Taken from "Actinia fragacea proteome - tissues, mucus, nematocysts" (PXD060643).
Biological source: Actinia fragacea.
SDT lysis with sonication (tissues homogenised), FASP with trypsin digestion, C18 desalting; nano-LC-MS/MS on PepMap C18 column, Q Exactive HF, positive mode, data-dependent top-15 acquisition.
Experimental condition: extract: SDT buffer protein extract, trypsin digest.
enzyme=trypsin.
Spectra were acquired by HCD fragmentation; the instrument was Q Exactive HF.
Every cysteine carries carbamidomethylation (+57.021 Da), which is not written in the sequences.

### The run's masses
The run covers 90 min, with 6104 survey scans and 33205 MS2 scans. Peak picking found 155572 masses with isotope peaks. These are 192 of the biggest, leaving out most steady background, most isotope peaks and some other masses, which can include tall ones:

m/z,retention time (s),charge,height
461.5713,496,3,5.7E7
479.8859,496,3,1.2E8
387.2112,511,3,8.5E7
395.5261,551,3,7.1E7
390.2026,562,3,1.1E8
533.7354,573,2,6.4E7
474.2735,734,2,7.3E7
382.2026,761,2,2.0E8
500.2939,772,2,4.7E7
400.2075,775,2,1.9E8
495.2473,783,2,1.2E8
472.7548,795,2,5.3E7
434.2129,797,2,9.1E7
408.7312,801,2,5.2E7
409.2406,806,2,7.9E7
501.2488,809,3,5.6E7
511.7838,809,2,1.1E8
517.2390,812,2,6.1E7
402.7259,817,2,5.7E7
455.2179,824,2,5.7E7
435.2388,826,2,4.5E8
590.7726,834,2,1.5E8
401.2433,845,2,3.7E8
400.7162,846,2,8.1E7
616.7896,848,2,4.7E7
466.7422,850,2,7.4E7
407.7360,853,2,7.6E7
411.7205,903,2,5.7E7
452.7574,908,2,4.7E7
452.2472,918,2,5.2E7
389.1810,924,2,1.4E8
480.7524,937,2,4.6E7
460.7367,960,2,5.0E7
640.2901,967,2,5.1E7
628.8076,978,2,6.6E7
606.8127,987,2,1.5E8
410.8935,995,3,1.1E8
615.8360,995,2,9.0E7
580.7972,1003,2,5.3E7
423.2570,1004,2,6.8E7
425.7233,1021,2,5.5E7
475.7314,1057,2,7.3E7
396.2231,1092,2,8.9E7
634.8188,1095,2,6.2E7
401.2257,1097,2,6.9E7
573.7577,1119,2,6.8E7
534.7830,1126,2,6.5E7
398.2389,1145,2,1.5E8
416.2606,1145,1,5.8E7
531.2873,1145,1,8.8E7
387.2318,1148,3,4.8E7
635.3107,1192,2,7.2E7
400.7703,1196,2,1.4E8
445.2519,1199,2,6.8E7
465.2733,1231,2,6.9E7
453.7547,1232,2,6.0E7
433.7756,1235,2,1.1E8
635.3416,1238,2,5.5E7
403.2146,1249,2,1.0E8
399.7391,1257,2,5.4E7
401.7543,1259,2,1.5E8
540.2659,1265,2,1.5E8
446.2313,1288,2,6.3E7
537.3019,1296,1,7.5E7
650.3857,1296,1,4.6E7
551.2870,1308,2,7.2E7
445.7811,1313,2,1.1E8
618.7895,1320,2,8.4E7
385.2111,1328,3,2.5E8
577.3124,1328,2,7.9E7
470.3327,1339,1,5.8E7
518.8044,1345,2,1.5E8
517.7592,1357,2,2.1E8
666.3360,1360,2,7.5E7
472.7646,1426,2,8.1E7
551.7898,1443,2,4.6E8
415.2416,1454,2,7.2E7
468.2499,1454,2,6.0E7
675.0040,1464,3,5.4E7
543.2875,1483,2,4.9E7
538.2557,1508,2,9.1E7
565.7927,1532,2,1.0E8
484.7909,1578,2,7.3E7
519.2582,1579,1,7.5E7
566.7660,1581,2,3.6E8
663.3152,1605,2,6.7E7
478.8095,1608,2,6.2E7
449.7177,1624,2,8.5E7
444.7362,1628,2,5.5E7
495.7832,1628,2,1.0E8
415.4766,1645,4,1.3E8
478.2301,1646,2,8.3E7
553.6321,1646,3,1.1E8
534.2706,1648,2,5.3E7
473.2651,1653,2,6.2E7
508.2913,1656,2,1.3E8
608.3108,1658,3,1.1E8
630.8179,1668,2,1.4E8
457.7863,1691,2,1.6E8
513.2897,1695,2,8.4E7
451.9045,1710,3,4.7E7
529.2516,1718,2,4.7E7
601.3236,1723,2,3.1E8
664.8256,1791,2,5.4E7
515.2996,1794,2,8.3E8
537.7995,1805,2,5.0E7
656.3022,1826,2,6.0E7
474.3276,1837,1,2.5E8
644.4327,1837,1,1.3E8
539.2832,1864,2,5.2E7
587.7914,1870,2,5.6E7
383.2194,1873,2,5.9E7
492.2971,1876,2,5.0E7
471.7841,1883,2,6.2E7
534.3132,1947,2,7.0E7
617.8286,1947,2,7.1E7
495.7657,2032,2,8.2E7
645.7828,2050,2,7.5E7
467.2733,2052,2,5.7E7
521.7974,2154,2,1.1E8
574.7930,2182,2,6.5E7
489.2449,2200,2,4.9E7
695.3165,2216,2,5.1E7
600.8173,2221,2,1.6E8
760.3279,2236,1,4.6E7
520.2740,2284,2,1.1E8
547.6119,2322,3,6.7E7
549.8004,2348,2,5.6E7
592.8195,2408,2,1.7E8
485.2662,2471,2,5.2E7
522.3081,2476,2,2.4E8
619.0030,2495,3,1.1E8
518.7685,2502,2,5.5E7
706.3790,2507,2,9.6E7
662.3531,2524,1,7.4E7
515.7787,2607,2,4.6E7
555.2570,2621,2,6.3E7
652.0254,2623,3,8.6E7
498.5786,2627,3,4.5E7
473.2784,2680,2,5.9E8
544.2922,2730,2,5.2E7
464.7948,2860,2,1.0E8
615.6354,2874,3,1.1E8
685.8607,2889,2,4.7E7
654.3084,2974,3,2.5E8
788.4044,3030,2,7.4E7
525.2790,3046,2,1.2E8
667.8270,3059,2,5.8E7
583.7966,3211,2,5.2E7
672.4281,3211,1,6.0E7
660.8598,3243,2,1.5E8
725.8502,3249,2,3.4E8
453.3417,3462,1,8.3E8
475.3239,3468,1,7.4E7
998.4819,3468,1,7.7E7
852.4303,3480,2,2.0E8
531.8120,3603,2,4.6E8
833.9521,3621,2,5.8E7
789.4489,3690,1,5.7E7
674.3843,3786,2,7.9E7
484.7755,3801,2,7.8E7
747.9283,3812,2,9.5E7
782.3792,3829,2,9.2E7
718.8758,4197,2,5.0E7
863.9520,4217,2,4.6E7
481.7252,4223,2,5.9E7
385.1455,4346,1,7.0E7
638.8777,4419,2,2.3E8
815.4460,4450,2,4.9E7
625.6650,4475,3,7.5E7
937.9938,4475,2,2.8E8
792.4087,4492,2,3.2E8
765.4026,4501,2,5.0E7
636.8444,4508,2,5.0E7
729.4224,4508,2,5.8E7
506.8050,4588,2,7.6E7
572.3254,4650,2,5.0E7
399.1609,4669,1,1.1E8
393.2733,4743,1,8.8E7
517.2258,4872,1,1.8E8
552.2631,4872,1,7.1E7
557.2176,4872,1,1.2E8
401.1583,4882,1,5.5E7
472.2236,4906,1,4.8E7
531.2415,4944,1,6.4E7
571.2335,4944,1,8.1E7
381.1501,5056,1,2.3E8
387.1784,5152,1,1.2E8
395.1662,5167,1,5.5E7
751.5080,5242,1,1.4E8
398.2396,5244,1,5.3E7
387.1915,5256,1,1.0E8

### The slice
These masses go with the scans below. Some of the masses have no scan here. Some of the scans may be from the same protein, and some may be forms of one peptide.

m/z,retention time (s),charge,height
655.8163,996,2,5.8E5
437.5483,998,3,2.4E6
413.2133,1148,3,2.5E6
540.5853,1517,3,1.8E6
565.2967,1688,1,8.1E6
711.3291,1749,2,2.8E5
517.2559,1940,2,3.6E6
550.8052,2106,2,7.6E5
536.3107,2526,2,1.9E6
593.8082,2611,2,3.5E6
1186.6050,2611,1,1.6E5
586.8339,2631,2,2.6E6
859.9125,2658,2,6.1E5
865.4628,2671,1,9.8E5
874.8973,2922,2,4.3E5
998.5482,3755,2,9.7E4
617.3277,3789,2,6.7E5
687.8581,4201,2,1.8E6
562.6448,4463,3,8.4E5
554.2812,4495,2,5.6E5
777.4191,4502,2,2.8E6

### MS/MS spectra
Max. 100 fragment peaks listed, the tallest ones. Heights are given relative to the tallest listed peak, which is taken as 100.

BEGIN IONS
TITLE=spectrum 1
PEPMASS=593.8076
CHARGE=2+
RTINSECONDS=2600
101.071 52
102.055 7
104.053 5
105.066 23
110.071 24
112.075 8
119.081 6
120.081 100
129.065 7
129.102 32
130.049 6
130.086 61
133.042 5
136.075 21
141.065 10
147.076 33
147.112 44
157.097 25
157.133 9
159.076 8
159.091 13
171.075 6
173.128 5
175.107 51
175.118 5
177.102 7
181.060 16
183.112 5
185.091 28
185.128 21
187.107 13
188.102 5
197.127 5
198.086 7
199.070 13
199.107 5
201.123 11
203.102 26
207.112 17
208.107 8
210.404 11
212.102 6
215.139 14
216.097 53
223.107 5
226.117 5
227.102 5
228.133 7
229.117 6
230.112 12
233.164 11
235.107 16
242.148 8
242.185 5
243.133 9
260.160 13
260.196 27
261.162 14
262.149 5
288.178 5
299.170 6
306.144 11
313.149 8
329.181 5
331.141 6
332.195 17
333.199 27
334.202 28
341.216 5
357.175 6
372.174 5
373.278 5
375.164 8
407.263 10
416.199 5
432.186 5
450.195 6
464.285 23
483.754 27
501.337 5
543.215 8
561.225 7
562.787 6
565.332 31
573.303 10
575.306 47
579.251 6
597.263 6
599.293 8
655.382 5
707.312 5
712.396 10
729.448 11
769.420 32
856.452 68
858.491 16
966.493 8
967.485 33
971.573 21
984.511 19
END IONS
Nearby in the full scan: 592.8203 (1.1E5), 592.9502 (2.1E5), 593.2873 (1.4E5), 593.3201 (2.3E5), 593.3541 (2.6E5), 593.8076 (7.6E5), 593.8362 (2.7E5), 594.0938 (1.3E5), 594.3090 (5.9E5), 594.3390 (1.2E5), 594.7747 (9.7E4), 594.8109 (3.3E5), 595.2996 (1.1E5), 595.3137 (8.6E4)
Peaks accounted for: immonium Q 101.07, immonium F 120.08, y1-H2O 129.10, y1-NH3 130.09, y1 147.11, a2 175.11, b2-H2O 185.09, b2 203.10, y2-H2O 242.19, y2 260.20, internal-GFT 306.14, b3-H2O 313.15, y3 407.26, y4 464.29, y9-H2O++ 483.75, y5 565.33, y6 712.40, y7 769.42, y8 856.45, y9-H2O 966.49, y9-NH3 967.49, y9 984.51
Best candidate: TTQSGFTGFLK (almost certain, 99%)

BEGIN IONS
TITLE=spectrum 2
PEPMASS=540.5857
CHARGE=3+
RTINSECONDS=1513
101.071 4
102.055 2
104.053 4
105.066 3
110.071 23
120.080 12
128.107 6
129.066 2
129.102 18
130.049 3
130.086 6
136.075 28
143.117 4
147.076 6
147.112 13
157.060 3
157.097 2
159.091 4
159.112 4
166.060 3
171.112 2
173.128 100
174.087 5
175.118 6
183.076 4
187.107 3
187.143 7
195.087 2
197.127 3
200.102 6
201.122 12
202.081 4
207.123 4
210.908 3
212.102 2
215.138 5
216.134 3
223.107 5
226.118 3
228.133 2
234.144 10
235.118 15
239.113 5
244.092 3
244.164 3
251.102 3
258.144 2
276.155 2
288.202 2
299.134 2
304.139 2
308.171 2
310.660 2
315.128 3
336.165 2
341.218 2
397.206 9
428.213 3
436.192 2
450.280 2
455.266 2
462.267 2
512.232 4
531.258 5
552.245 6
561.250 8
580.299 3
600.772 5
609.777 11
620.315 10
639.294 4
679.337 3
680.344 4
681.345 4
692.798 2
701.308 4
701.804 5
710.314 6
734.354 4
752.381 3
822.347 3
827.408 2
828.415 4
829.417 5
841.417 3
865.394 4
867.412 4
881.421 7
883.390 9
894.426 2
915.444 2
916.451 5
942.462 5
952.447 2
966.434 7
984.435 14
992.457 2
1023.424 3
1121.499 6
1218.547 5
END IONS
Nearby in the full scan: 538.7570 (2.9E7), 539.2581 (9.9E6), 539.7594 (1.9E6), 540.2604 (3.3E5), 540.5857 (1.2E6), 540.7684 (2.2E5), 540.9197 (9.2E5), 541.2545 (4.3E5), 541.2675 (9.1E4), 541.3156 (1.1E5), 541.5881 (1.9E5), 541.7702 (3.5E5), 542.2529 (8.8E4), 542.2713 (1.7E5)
Peaks accounted for: immonium Q 101.07, immonium H 110.07, y1-H2O 129.10, y1-NH3 130.09, immonium Y 136.08, y1 147.11, immonium W 159.09, a2 173.13, internal-NS-CO 174.09, b2 201.12, internal-NS 202.08, internal-PH-CO 207.12, y2-H2O 216.13, internal-YS-CO 223.11, internal-IN 228.13, y2 234.14, internal-PH 235.12, internal-HT 239.11, internal-QD 244.09, internal-YS 251.10, internal-NSP 299.13, internal-PHT 336.17, y3 397.21, internal-NSPH 436.19, y4 512.23, y9-H2O++ 552.25, y9++ 561.25, y10-H2O++ 600.77, y10++ 609.78, y12-H2O++ 701.31, y12-NH3++ 701.80, y12++ 710.31, y7 883.39, y8-H2O 966.43, y8 984.44, y9 1121.50, y10 1218.55
Best candidate: SINSPHTGWQDYSK (almost certain, 99%)

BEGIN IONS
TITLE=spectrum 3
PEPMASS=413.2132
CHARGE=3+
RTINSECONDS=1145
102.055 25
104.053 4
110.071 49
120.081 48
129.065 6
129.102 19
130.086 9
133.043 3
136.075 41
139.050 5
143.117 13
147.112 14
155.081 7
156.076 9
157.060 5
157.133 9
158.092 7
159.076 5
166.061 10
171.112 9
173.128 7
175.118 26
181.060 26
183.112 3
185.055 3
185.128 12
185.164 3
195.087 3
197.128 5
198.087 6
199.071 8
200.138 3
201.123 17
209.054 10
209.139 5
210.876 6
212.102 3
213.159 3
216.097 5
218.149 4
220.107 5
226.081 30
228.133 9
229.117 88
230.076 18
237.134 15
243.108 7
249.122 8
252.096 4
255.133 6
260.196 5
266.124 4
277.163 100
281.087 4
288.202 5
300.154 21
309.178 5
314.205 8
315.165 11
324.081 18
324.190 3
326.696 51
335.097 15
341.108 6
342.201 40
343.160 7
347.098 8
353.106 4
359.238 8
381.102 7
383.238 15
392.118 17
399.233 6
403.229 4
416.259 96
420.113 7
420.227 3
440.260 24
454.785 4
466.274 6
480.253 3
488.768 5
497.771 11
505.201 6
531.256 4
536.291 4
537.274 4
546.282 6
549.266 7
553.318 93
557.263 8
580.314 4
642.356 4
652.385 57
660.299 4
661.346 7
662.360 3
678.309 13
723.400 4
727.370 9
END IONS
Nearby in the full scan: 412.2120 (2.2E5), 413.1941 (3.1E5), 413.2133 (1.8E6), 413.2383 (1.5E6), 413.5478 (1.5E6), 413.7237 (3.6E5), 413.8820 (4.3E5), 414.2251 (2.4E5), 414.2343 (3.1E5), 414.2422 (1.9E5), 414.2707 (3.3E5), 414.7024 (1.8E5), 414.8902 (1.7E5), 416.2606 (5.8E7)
Peaks accounted for: a1 102.06, immonium H 110.07, internal-GA 129.07, internal-GI-CO 143.12, internal-AI-CO 157.13, y1-NH3 158.09, internal-GI 171.11, y1 175.12, internal-AI 185.13, internal-IV-CO 185.16, internal-HG 195.09, internal-VH-CO 209.14, internal-IV 213.16, a2 216.10, b2-H2O 226.08, internal-GGI 228.13, internal-ND 230.08, internal-VH 237.13, internal-HGA 266.12, y5++ 277.16, y2 288.20, y6++ 326.70, b3-H2O 341.11, internal-DGGI 343.16, y3 359.24, y7++ 383.24, y4-NH3 399.23, y4 416.26, y9++ 440.26, y10-H2O++ 488.77, y10++ 497.77, y5-NH3 536.29, y11-NH3++ 546.28, y5 553.32, y6 652.39
Best candidate: ENDGGIVHGAIR (almost certain, 99%)

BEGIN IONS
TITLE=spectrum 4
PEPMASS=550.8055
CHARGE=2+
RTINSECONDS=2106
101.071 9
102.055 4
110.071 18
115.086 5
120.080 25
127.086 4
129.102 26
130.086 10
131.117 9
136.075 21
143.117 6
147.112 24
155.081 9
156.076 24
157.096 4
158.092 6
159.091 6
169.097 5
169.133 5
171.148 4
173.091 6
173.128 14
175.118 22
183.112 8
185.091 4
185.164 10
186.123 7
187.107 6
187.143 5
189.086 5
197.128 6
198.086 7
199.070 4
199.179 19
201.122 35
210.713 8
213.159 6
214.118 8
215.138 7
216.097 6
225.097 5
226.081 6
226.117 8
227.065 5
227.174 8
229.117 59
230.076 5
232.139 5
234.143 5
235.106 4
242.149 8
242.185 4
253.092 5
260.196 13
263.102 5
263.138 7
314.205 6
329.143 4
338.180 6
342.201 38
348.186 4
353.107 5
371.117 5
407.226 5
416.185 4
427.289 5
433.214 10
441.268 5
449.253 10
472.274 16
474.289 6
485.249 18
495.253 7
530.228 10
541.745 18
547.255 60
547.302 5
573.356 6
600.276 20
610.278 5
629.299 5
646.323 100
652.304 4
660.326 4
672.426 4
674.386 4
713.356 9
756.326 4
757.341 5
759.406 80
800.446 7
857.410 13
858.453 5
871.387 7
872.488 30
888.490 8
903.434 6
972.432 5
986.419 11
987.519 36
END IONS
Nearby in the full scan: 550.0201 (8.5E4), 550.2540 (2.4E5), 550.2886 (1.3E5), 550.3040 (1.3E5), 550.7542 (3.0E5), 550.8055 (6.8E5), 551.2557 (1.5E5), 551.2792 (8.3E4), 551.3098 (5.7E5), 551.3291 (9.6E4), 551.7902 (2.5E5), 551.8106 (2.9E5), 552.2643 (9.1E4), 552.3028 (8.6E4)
Peaks accounted for: y1-NH3 158.09, y1 175.12, internal-LV-CO 185.16, internal-IL-CO 199.18, a2 201.12, internal-LV 213.16, internal-IL 227.17, b2 229.12, y2 232.14, a3 314.21, b3 342.20, y4-NH3 416.19, y4 433.21, internal-DILV 441.27, y5-NH3 530.23, y5 547.26, y6-NH3 629.30, y6 646.32, y7 759.41, y8 872.49, y9 987.52
Best candidate: IDILVNNSGR (almost certain, 99%)
Further peaks fit a co-eluting peptide: VNDTVVVDIK, 2+, precursor 551.31. Ions: y1 147.11, b2 214.12, y2 260.20, b3 329.14, y4 474.29, y5 573.36, y6 672.43

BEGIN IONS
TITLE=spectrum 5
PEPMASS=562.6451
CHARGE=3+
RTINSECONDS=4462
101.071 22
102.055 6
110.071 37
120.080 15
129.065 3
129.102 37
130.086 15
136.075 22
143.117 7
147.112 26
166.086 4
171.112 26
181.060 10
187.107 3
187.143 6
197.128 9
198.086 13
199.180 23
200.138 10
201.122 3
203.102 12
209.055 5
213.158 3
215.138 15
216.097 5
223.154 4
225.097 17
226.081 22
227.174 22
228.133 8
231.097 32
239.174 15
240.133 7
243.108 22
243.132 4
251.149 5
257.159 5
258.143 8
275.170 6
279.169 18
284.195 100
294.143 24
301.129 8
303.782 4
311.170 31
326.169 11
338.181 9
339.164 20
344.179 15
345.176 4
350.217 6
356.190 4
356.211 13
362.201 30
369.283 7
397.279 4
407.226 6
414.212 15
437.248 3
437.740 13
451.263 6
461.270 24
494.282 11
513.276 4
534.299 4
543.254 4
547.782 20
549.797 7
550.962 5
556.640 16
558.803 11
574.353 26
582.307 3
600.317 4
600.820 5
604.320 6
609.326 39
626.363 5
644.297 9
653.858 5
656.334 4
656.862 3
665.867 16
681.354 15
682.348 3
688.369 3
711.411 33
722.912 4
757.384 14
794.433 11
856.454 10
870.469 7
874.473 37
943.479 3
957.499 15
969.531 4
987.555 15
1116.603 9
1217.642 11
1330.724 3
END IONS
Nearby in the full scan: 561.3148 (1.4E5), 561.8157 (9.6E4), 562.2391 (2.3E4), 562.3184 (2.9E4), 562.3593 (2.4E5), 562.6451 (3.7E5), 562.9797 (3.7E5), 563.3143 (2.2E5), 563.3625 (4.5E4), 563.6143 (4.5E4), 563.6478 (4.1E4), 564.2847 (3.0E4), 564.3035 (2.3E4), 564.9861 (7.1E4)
Peaks accounted for: a1 101.07, immonium E 102.06, immonium H 110.07, y1-H2O 129.10, y1-NH3 130.09, immonium Y 136.08, y1 147.11, internal-VS 187.11, internal-LT-CO 187.14, internal-LT-H2O 197.13, internal-SQ-H2O 198.09, internal-IL-CO 199.18, internal-NI-CO 200.14, internal-TE-CO 203.10, internal-IV 213.16, internal-LT 215.14, internal-SQ 216.10, internal-HI-CO 223.15, b2-H2O 225.10, b2-NH3 226.08, internal-IL 227.17, internal-NI 228.13, internal-TE 231.10, b2 243.11, internal-EI 243.13, internal-HI 251.15, y2-H2O 257.16, y2-NH3 258.14, y2 275.17, y5-NH3++ 279.17, internal-YH 301.13, internal-LTE-H2O 326.17, b3-H2O 338.18, b3-NH3 339.16, internal-LTE 344.18, y3-NH3 345.18, internal-HIV 350.22, b3 356.19, y6++ 356.21, y3 362.20, internal-IYH 414.21, internal-HIVS 437.25, y7++ 437.74, b4-H2O 451.26, y4 461.27, y8++ 494.28, internal-YHIV 513.28, internal-EIYH 543.25, b9-H2O++ 547.78, y9-H2O++ 549.80, p-H2O+++ 556.64, y9++ 558.80, y5 574.35, y10-H2O++ 600.32, y10-H2O++ isotope 600.82, b10-H2O++ 604.32, y10++ 609.33, b11-H2O++ 653.86, y11-H2O++ 656.86, y11++ 665.87, b6-H2O 681.35, y6 711.41, b7-H2O 794.43, y7 874.47, b8-H2O 957.50, y8 987.56, y9 1116.60, y10 1217.64, y11 1330.72
Best candidate: QNILTEIYHIVSQK (almost certain, 99%)

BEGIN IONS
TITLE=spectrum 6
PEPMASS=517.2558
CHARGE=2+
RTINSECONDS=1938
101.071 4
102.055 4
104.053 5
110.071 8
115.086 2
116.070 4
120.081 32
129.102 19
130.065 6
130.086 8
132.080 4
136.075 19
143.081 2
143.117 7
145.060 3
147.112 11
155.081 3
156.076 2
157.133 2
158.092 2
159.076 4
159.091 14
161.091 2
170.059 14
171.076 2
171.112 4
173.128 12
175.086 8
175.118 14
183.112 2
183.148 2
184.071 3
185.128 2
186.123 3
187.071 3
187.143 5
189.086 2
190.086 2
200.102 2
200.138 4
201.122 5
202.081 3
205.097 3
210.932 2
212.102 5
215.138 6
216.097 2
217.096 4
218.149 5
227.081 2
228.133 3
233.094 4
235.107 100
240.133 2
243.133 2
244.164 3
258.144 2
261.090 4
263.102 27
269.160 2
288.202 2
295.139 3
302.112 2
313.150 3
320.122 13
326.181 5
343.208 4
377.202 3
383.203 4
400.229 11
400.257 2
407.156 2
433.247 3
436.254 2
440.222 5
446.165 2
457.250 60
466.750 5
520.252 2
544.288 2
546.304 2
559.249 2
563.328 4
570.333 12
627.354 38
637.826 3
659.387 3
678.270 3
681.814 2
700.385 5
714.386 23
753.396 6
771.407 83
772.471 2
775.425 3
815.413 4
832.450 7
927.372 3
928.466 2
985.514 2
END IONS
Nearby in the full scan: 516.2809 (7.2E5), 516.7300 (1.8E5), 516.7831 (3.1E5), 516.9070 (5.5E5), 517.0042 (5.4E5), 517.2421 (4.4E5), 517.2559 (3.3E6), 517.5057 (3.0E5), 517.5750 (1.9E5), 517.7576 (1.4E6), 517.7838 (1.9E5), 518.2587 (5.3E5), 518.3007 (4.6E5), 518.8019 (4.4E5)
Peaks accounted for: immonium F 120.08, internal-GL-CO 143.12, internal-GS 145.06, internal-GP 155.08, y1-NH3 158.09, internal-GL 171.11, y1 175.12, internal-GSG-H2O 184.07, internal-GSG 202.08, internal-FG 205.10, internal-GGP 212.10, internal-GLG 228.13, a2 235.11, internal-SGL-H2O 240.13, internal-SGL 258.14, b2 263.10, b3-H2O 302.11, b3 320.12, y3-NH3 326.18, y3 343.21, y9-H2O++ 377.20, y4-NH3 383.20, y4 400.23, b4 407.16, y5-NH3 440.22, b5-H2O 446.17, y5 457.25, b6-H2O 559.25, y6 570.33, y7 627.35, y8 714.39, y9-H2O 753.40, y9 771.41
Best candidate: DFGSGLGGPAR (almost certain, 99%)

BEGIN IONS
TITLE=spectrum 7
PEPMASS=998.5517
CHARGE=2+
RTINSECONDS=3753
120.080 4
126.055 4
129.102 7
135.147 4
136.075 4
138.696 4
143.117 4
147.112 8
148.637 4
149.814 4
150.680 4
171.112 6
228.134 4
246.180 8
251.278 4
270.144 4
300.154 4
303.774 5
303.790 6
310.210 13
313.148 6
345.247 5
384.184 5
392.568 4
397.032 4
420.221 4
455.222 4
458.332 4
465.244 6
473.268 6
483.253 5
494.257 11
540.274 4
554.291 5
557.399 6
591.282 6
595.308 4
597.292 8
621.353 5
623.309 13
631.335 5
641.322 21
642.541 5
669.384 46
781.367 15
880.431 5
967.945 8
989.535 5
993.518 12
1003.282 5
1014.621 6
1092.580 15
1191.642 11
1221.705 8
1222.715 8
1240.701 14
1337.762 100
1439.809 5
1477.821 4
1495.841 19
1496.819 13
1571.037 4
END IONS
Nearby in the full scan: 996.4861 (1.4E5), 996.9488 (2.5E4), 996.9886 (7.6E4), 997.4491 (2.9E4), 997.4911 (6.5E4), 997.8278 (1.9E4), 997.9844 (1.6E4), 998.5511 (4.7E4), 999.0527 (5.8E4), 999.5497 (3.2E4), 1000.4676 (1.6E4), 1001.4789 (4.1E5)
Peaks accounted for: y1-H2O 129.10, a2 143.12, y1 147.11, b2 171.11, b3 228.13, y2 246.18, internal-EGI 300.15, y3 345.25, b5-H2O 384.18, y4 458.33, b6-H2O 483.25, internal-PPEGI 494.26, b7-H2O 540.27, y5 557.40, internal-PPEGIT 595.31, b8-H2O 641.32, y13++ 669.38, p-H2O++ 989.54, y10 1014.62, y12 1240.70, y13 1337.76, y15-H2O 1477.82, y15 1495.84
Best candidate: GLGSSVGTPPEGITADVLVVK (almost certain, 99%)

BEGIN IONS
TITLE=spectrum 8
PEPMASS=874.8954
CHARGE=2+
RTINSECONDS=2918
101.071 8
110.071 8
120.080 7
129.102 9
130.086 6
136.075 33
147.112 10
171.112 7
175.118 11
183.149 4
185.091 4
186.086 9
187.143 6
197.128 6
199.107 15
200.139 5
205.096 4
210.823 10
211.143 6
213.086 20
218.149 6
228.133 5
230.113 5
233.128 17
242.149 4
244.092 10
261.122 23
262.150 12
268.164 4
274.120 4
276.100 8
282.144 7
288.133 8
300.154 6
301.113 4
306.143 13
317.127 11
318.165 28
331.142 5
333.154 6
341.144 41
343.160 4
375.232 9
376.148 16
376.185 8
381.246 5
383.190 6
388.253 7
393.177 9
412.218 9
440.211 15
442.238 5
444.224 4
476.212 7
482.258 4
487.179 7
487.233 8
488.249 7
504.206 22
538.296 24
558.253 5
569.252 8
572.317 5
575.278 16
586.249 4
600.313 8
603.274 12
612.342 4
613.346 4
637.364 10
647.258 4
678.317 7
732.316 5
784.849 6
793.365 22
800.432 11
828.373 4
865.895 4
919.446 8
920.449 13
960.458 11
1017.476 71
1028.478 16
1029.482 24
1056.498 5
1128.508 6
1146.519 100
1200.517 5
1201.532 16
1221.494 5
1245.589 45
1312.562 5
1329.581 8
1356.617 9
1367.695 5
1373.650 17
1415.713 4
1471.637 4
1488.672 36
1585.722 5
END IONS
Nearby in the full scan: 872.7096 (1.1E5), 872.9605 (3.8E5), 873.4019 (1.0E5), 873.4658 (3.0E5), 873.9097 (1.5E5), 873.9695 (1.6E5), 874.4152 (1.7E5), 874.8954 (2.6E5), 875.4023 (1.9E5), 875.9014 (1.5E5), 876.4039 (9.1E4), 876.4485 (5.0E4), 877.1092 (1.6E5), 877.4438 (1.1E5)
Peaks accounted for: immonium Q 101.07, immonium Y 136.08, y1 175.12, internal-PD-CO 185.09, internal-QV-CO 200.14, internal-PD 213.09, internal-QV 228.13, a2 233.13, internal-DQ 244.09, b2 261.12, y2 262.15, internal-PDQ 341.14, internal-DQV 343.16, y3 375.23, b3 376.15, internal-PDQV 440.21, a4 476.21, b4-NH3 487.18, b4 504.21, y4 538.30, internal-PDQVE 569.25, a5 575.28, b5-NH3 586.25, b5 603.27, y5 637.36, y11-H2O++ 678.32, b6 732.32, y13-NH3++ 784.85, y13++ 793.37, y6 800.43, p-H2O++ 865.90, y7 960.46, y8 1017.48, y9-H2O 1128.51, y9 1146.52, y10 1245.59, y11-NH3 1356.62, y11 1373.65, y12-NH3 1471.64, y12 1488.67, y13 1585.72
Best candidate: YPDQVEGCYVYLSR (almost certain, 99%)

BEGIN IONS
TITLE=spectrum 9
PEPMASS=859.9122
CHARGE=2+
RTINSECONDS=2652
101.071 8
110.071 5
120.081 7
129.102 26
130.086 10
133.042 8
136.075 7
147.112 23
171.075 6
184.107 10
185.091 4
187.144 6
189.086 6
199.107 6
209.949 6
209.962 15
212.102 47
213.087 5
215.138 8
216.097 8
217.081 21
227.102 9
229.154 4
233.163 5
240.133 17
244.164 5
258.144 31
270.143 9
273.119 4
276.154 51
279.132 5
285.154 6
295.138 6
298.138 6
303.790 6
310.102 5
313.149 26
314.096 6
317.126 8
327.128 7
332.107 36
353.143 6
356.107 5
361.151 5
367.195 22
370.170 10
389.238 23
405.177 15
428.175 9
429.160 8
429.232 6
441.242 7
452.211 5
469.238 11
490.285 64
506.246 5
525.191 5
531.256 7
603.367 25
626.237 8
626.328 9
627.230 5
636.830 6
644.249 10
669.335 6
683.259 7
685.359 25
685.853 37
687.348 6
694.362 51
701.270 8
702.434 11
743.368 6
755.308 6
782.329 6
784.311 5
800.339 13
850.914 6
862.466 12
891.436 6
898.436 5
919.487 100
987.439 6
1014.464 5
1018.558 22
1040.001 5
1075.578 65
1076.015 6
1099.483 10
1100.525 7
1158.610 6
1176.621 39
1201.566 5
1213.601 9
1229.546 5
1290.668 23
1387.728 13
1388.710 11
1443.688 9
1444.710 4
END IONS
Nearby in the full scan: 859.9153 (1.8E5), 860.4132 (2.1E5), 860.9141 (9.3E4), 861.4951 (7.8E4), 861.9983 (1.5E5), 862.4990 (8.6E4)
Peaks accounted for: none made
Best candidate: unassigned

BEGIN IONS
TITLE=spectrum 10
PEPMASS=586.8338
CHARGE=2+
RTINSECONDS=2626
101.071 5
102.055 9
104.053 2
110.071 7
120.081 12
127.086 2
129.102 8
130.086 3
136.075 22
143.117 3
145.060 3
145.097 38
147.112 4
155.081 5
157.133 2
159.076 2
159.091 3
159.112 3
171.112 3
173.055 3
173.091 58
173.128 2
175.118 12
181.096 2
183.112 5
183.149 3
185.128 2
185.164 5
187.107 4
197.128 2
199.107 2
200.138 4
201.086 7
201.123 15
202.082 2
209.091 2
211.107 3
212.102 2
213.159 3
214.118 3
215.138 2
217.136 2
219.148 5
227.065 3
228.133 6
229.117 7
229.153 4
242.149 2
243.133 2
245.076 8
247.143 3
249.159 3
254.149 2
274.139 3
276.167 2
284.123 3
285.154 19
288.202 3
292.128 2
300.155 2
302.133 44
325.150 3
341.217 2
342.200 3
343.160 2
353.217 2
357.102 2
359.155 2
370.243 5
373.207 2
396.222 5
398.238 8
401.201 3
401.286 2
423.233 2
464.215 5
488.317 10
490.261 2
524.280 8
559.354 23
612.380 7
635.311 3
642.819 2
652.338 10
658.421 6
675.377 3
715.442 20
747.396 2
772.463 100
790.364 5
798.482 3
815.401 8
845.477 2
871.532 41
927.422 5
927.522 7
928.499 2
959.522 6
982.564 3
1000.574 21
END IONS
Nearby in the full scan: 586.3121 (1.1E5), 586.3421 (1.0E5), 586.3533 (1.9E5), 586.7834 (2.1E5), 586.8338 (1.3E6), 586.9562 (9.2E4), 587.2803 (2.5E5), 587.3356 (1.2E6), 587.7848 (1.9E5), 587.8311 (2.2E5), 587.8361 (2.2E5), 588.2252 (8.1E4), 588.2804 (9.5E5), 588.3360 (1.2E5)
Peaks accounted for: immonium E 102.06, internal-VA-CO 143.12, a2 145.10, b2-H2O 155.08, internal-AS 159.08, internal-VA 171.11, b2 173.09, internal-SL-CO 173.13, y1 175.12, internal-SL-H2O 183.11, internal-AE 201.09, internal-SL 201.12, internal-EV-H2O 211.11, internal-VGG 214.12, internal-GVA 228.13, internal-EV 229.12, a3 274.14, b3-H2O 284.12, internal-GGVA 285.15, y2 288.20, internal-AEV 300.16, b3 302.13, internal-EVGG 343.16, a4 373.21, b4 401.20, y3 401.29, y4 488.32, y5 559.35, y6 658.42, y7 715.44, y8 772.46, y9 871.53, y10-H2O 982.56, y10 1000.57
Best candidate: TAEVGGVASLIR (almost certain, 99%)

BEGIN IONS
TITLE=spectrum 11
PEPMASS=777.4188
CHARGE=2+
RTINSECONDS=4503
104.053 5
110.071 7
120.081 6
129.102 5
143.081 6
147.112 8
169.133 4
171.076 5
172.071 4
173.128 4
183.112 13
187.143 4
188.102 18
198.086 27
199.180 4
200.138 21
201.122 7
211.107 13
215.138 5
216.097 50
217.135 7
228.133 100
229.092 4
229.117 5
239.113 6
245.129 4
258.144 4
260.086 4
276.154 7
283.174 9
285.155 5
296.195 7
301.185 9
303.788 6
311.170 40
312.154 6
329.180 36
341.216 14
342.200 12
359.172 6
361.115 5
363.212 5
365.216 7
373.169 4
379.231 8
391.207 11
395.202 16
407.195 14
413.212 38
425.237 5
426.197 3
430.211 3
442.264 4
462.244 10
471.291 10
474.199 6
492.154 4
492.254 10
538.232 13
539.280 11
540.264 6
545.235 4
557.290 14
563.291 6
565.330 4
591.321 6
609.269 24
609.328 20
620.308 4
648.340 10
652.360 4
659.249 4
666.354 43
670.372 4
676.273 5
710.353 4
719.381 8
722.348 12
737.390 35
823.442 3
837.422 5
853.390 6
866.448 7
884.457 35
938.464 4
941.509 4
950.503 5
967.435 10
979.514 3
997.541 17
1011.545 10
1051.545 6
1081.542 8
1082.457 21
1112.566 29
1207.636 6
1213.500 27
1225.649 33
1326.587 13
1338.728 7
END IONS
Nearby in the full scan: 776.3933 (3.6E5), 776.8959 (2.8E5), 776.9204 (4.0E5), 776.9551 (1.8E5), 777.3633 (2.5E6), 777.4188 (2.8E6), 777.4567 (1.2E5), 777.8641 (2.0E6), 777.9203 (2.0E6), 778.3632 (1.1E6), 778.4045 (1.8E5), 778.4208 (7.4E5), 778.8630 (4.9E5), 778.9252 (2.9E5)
Peaks accounted for: immonium H 110.07, immonium F 120.08, internal-TI-CO 187.14, a2 188.10, b2-H2O 198.09, internal-LD-CO 201.12, internal-TI 215.14, b2 216.10, internal-LD 229.12, internal-HT 239.11, y3-H2O 258.14, y3 276.15, a3 301.19, b3-H2O 311.17, b3-NH3 312.15, b3 329.18, internal-ILD 342.20, internal-GPVH 391.21, y4-H2O 395.20, y4 413.21, b4-NH3 425.24, b4 442.26, internal-PVHTG 492.25, b5-H2O 539.28, b5-NH3 540.26, b5 557.29, y6-H2O 591.32, y6 609.33, y7-H2O 648.34, b6-H2O 652.36, y7 666.35, b6 670.37, y8-H2O 719.38, y8 737.39, y9-H2O 866.45, y9 884.46, y10 997.54, y11 1112.57, y12-H2O 1207.64, y12 1225.65, y13 1338.73
Best candidate: NTILDLFAGPVHTGV (almost certain, 99%)

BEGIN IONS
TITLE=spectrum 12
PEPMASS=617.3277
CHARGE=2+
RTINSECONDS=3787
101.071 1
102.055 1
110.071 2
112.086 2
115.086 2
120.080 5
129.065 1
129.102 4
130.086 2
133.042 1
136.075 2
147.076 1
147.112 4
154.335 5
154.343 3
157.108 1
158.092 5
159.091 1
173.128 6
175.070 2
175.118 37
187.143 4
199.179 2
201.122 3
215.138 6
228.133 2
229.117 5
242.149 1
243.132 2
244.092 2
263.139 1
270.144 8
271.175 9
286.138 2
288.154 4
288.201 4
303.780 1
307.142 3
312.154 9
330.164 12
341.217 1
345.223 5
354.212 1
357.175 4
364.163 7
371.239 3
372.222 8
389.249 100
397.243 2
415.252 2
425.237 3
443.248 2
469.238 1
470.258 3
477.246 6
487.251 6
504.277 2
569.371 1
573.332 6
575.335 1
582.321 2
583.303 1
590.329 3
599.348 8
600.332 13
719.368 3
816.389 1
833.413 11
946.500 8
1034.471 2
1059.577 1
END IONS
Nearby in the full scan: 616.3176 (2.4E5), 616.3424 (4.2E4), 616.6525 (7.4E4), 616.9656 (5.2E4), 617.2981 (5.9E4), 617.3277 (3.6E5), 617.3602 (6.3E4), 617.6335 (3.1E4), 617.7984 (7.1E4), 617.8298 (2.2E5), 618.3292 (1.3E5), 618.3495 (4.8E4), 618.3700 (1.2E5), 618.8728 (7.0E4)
Peaks accounted for: immonium E 102.06, y1-H2O 129.10, y1-NH3 130.09, immonium C(cam) 133.04, a2 147.08, y1 147.11, b2 175.07, b3-H2O 270.14, b3 288.15, y2 307.14, y3 364.16, y4 477.25, y5 590.33, y6 719.37, y7-NH3 816.39, y7 833.41, y8 946.50, y9 1059.58
Best candidate: SSIINEILGCK (almost certain, 99%)

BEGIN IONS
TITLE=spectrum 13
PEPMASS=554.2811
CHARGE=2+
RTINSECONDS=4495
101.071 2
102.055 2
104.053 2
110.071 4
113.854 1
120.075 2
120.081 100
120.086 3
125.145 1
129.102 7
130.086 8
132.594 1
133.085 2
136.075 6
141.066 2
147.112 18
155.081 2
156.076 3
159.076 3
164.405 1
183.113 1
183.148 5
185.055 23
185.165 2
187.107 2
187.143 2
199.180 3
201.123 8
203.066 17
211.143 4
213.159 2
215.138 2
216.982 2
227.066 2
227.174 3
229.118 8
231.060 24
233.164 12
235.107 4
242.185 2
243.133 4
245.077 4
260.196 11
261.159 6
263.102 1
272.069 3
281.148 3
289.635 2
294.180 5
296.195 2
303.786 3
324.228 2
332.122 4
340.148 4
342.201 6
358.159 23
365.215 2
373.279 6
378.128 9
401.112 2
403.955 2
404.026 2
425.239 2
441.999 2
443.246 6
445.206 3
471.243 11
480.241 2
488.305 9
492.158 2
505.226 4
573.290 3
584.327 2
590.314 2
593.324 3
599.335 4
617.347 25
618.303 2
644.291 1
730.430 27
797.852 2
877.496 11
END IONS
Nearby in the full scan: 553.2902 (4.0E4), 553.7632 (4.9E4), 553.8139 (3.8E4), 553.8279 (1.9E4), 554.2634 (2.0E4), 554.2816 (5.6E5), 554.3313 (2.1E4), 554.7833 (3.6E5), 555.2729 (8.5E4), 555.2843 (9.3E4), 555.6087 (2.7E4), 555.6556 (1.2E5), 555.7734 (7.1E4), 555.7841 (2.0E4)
Peaks accounted for: immonium E 102.06, immonium F 120.08, y1-H2O 129.10, y1-NH3 130.09, y1 147.11, internal-LI-CO 199.18, internal-DL-CO 201.12, a2 203.07, internal-LE-CO 215.14, internal-ED-H2O 227.07, internal-LI 227.17, internal-DL 229.12, b2 231.06, internal-FL-CO 233.16, internal-DF-CO 235.11, y2-H2O 242.19, internal-LE 243.13, internal-ED 245.08, y2 260.20, internal-FL 261.16, internal-DF 263.10, internal-LED-H2O 340.15, internal-DLI 342.20, internal-LED 358.16, y3 373.28, b3 378.13, internal-LEDL 471.24, y4 488.31, internal-DFLE 505.23, y5-H2O 599.34, y5 617.35, y6 730.43, y7 877.50
Best candidate: DDFLEDLIK (almost certain, 99%)

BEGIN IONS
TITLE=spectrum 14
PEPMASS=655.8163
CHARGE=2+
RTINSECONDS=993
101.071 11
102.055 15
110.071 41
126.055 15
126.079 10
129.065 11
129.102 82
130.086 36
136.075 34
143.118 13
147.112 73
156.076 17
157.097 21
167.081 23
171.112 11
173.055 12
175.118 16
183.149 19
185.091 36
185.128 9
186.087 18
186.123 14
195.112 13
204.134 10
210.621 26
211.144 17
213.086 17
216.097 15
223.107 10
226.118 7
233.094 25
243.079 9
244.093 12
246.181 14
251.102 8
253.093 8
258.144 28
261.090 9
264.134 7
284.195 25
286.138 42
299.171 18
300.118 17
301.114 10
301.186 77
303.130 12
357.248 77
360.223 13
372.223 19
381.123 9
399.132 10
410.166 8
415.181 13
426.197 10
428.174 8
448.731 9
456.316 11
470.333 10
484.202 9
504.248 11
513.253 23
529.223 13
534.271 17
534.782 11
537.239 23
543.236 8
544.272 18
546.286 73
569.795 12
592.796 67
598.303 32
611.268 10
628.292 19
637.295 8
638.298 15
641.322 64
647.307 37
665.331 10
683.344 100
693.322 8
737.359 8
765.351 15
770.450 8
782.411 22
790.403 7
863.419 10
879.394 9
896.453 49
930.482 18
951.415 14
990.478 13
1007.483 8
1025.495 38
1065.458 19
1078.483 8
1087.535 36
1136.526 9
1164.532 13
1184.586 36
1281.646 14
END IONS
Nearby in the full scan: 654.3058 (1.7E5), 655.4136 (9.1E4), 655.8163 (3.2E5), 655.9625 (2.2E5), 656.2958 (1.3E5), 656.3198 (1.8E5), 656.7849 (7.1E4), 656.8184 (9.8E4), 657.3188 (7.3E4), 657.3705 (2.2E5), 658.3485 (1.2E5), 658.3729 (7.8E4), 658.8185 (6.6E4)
Peaks accounted for: immonium E 102.06, immonium H 110.07, y1-H2O 129.10, y1-NH3 130.09, y1 147.11, b2 173.06, y2 246.18, a3 258.14, b3 286.14, internal-GEN 301.11, y3 360.22, b4 415.18, y8++ 448.73, y9-H2O++ 504.25, y9++ 513.25, b5 529.22, y5 546.29, y10++ 569.80, y11++ 598.30, b6-NH3 611.27, b6 628.29, p-NH3++ 647.31, y6-H2O 665.33, y6 683.34, a7 737.36, b7 765.35, y7 782.41, y8 896.45, b9 951.42, y9-H2O 1007.48, y9 1025.50, b10 1065.46, a11 1136.53, b11 1164.53
Best candidate: DGLENVHGENVK (almost certain, 99%)

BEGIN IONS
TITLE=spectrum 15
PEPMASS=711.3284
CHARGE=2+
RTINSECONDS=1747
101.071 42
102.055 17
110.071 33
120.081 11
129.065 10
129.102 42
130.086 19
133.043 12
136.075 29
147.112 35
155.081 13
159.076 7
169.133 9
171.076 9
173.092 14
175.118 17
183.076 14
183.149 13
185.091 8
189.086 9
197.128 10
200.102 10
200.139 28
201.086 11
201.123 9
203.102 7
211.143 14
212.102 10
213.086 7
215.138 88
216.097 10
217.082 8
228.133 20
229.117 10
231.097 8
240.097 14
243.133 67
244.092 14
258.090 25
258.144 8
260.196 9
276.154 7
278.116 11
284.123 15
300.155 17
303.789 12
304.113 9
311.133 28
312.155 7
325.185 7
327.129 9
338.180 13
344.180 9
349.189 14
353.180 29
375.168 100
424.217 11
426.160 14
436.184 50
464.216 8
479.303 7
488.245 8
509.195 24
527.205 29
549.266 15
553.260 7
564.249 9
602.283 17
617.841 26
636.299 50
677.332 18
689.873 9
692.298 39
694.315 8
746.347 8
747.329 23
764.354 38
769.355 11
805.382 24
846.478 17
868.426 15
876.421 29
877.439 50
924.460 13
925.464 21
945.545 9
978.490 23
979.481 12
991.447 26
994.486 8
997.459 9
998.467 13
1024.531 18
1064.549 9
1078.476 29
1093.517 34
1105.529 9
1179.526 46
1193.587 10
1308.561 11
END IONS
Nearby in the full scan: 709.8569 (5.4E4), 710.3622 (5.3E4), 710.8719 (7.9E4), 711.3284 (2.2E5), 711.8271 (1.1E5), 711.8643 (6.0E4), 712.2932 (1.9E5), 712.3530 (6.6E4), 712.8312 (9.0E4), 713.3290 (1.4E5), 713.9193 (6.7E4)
Peaks accounted for: immonium E 102.06, y1-H2O 129.10, y1-NH3 130.09, y1 147.11, a2 215.14, b2 243.13, internal-DAL 300.16, internal-TSD 304.11, b3 344.18, y3 349.19, y4 464.22, y6 692.30, y7 805.38, y8 876.42, y9 991.45, y10 1078.48, y11 1179.53, y12 1308.56
Best candidate: IETSDALNNDAMK (almost certain, 99%)

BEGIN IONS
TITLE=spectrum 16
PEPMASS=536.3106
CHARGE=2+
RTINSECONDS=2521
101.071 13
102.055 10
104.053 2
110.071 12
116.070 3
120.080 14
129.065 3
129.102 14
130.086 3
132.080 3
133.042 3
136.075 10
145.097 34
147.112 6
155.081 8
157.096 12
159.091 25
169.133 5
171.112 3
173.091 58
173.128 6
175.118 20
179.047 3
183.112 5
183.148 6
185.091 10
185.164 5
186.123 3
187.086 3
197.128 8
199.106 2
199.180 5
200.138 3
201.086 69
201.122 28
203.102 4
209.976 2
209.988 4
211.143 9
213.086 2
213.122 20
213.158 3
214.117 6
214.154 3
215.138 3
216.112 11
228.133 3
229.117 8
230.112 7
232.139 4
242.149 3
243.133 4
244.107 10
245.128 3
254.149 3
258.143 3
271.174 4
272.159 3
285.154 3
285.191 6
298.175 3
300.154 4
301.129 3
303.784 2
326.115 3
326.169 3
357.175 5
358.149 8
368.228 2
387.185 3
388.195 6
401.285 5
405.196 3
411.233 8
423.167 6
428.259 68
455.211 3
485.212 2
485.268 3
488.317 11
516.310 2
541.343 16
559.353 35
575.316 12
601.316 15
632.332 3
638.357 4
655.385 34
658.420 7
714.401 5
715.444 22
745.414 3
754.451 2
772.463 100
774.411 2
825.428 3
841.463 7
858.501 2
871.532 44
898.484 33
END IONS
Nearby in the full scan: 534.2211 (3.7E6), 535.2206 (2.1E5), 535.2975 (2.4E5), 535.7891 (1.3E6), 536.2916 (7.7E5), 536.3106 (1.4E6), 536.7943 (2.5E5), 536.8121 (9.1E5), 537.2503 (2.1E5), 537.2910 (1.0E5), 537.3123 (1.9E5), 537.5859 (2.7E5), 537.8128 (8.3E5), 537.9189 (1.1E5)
Compared with scan 10, this peptide measures about 101.05 Da lighter. Recurring here: scan 10's y1, y3, y4, y5, y6, y7, y8 and y9. Moved by the same mass: scan 10's b3 to 201.09 (b2 here), b4 to 300.15 (b3 here).
Peaks accounted for: immonium E 102.06, a2 173.09, y1 175.12, b2 201.09, internal-VGG 214.12, internal-GVA 228.13, internal-VAS 258.14, y2-NH3 271.17, a3 272.16, internal-GGVA 285.15, b3 300.15, b4 357.18, y3 401.29, y4 488.32, y5-H2O 541.34, y5 559.35, y6 658.42, y7 715.44, y8-H2O 754.45, y8 772.46, y9 871.53
Best candidate: AEVGGVASLIR (almost certain, 99%)

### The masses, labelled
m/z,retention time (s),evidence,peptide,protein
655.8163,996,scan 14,DGLENVHGENVK,Carboxypeptidase Q (A0A6P8H8F7)
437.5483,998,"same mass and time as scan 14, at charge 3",DGLENVHGENVK,Carboxypeptidase Q (A0A6P8H8F7)
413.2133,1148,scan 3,ENDGGIVHGAIR,dCMP deaminase (A0A6P8IAD1)
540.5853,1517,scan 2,SINSPHTGWQDYSK,Carboxypeptidase Q (A0A6P8H8F7)
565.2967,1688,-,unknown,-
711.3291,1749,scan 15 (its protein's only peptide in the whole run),IETSDALNNDAMK,Radial spoke head 14 homolog (A0A6P8HFX7) (rests on one peptide)
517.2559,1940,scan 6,DFGSGLGGPAR,phosphoethanolamine N-methyltransferase (A0A6P8HIY7)
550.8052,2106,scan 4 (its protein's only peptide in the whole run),IDILVNNSGR,Dehydrogenase/reductase SDR family member 7-like (A0A6P8J2H5) (rests on one peptide)
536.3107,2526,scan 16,AEVGGVASLIR,Carboxypeptidase Q (A0A6P8H8F7)
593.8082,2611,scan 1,TTQSGFTGFLK,Uricase (A0A6P8I6M1)
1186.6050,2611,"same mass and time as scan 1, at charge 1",TTQSGFTGFLK,Uricase (A0A6P8I6M1)
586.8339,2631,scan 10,TAEVGGVASLIR,Carboxypeptidase Q (A0A6P8H8F7)
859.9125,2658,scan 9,unknown,-
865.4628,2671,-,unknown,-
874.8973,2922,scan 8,YPDQVEGCYVYLSR,dCMP deaminase (A0A6P8IAD1)
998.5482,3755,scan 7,GLGSSVGTPPEGITADVLVVK,Carboxypeptidase Q (A0A6P8H8F7)
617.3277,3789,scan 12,SSIINEILGCK,Dual serine/threonine and tyrosine protein kinase (A0A6P8J227)
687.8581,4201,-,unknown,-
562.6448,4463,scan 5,QNILTEIYHIVSQK,Ras-related protein Rab-11A (A0A6P8H5U2)
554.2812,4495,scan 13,DDFLEDLIK,Dual serine/threonine and tyrosine protein kinase (A0A6P8J227)
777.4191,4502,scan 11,NTILDLFAGPVHTGV,Uricase (A0A6P8I6M1)

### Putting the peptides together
- Scans 1 and 11: 2 peptides of Uricase (LOC116298613, A0A6P8I6M1, Actinia tenebrosa). These scans cover residues 159-169 and 210-224 of its 298 residues.
- Scans 2, 7, 10, 14 and 16: 5 peptides of Carboxypeptidase Q (LOC116289924, A0A6P8H8F7, Actinia tenebrosa). These scans cover residues 103-114, 139-159, 199-210 and 216-229 of its 476 residues.
- Scans 3 and 8: 2 peptides of dCMP deaminase (LOC116299601, A0A6P8IAD1, Actinia tenebrosa). These scans cover residues 70-81 and 86-99 of its 411 residues.
- Scans 12 and 13: 2 peptides of Dual serine/threonine and tyrosine protein kinase (LOC116307807, A0A6P8J227, Actinia tenebrosa). These scans cover residues 123-133 and 525-533 of its 960 residues.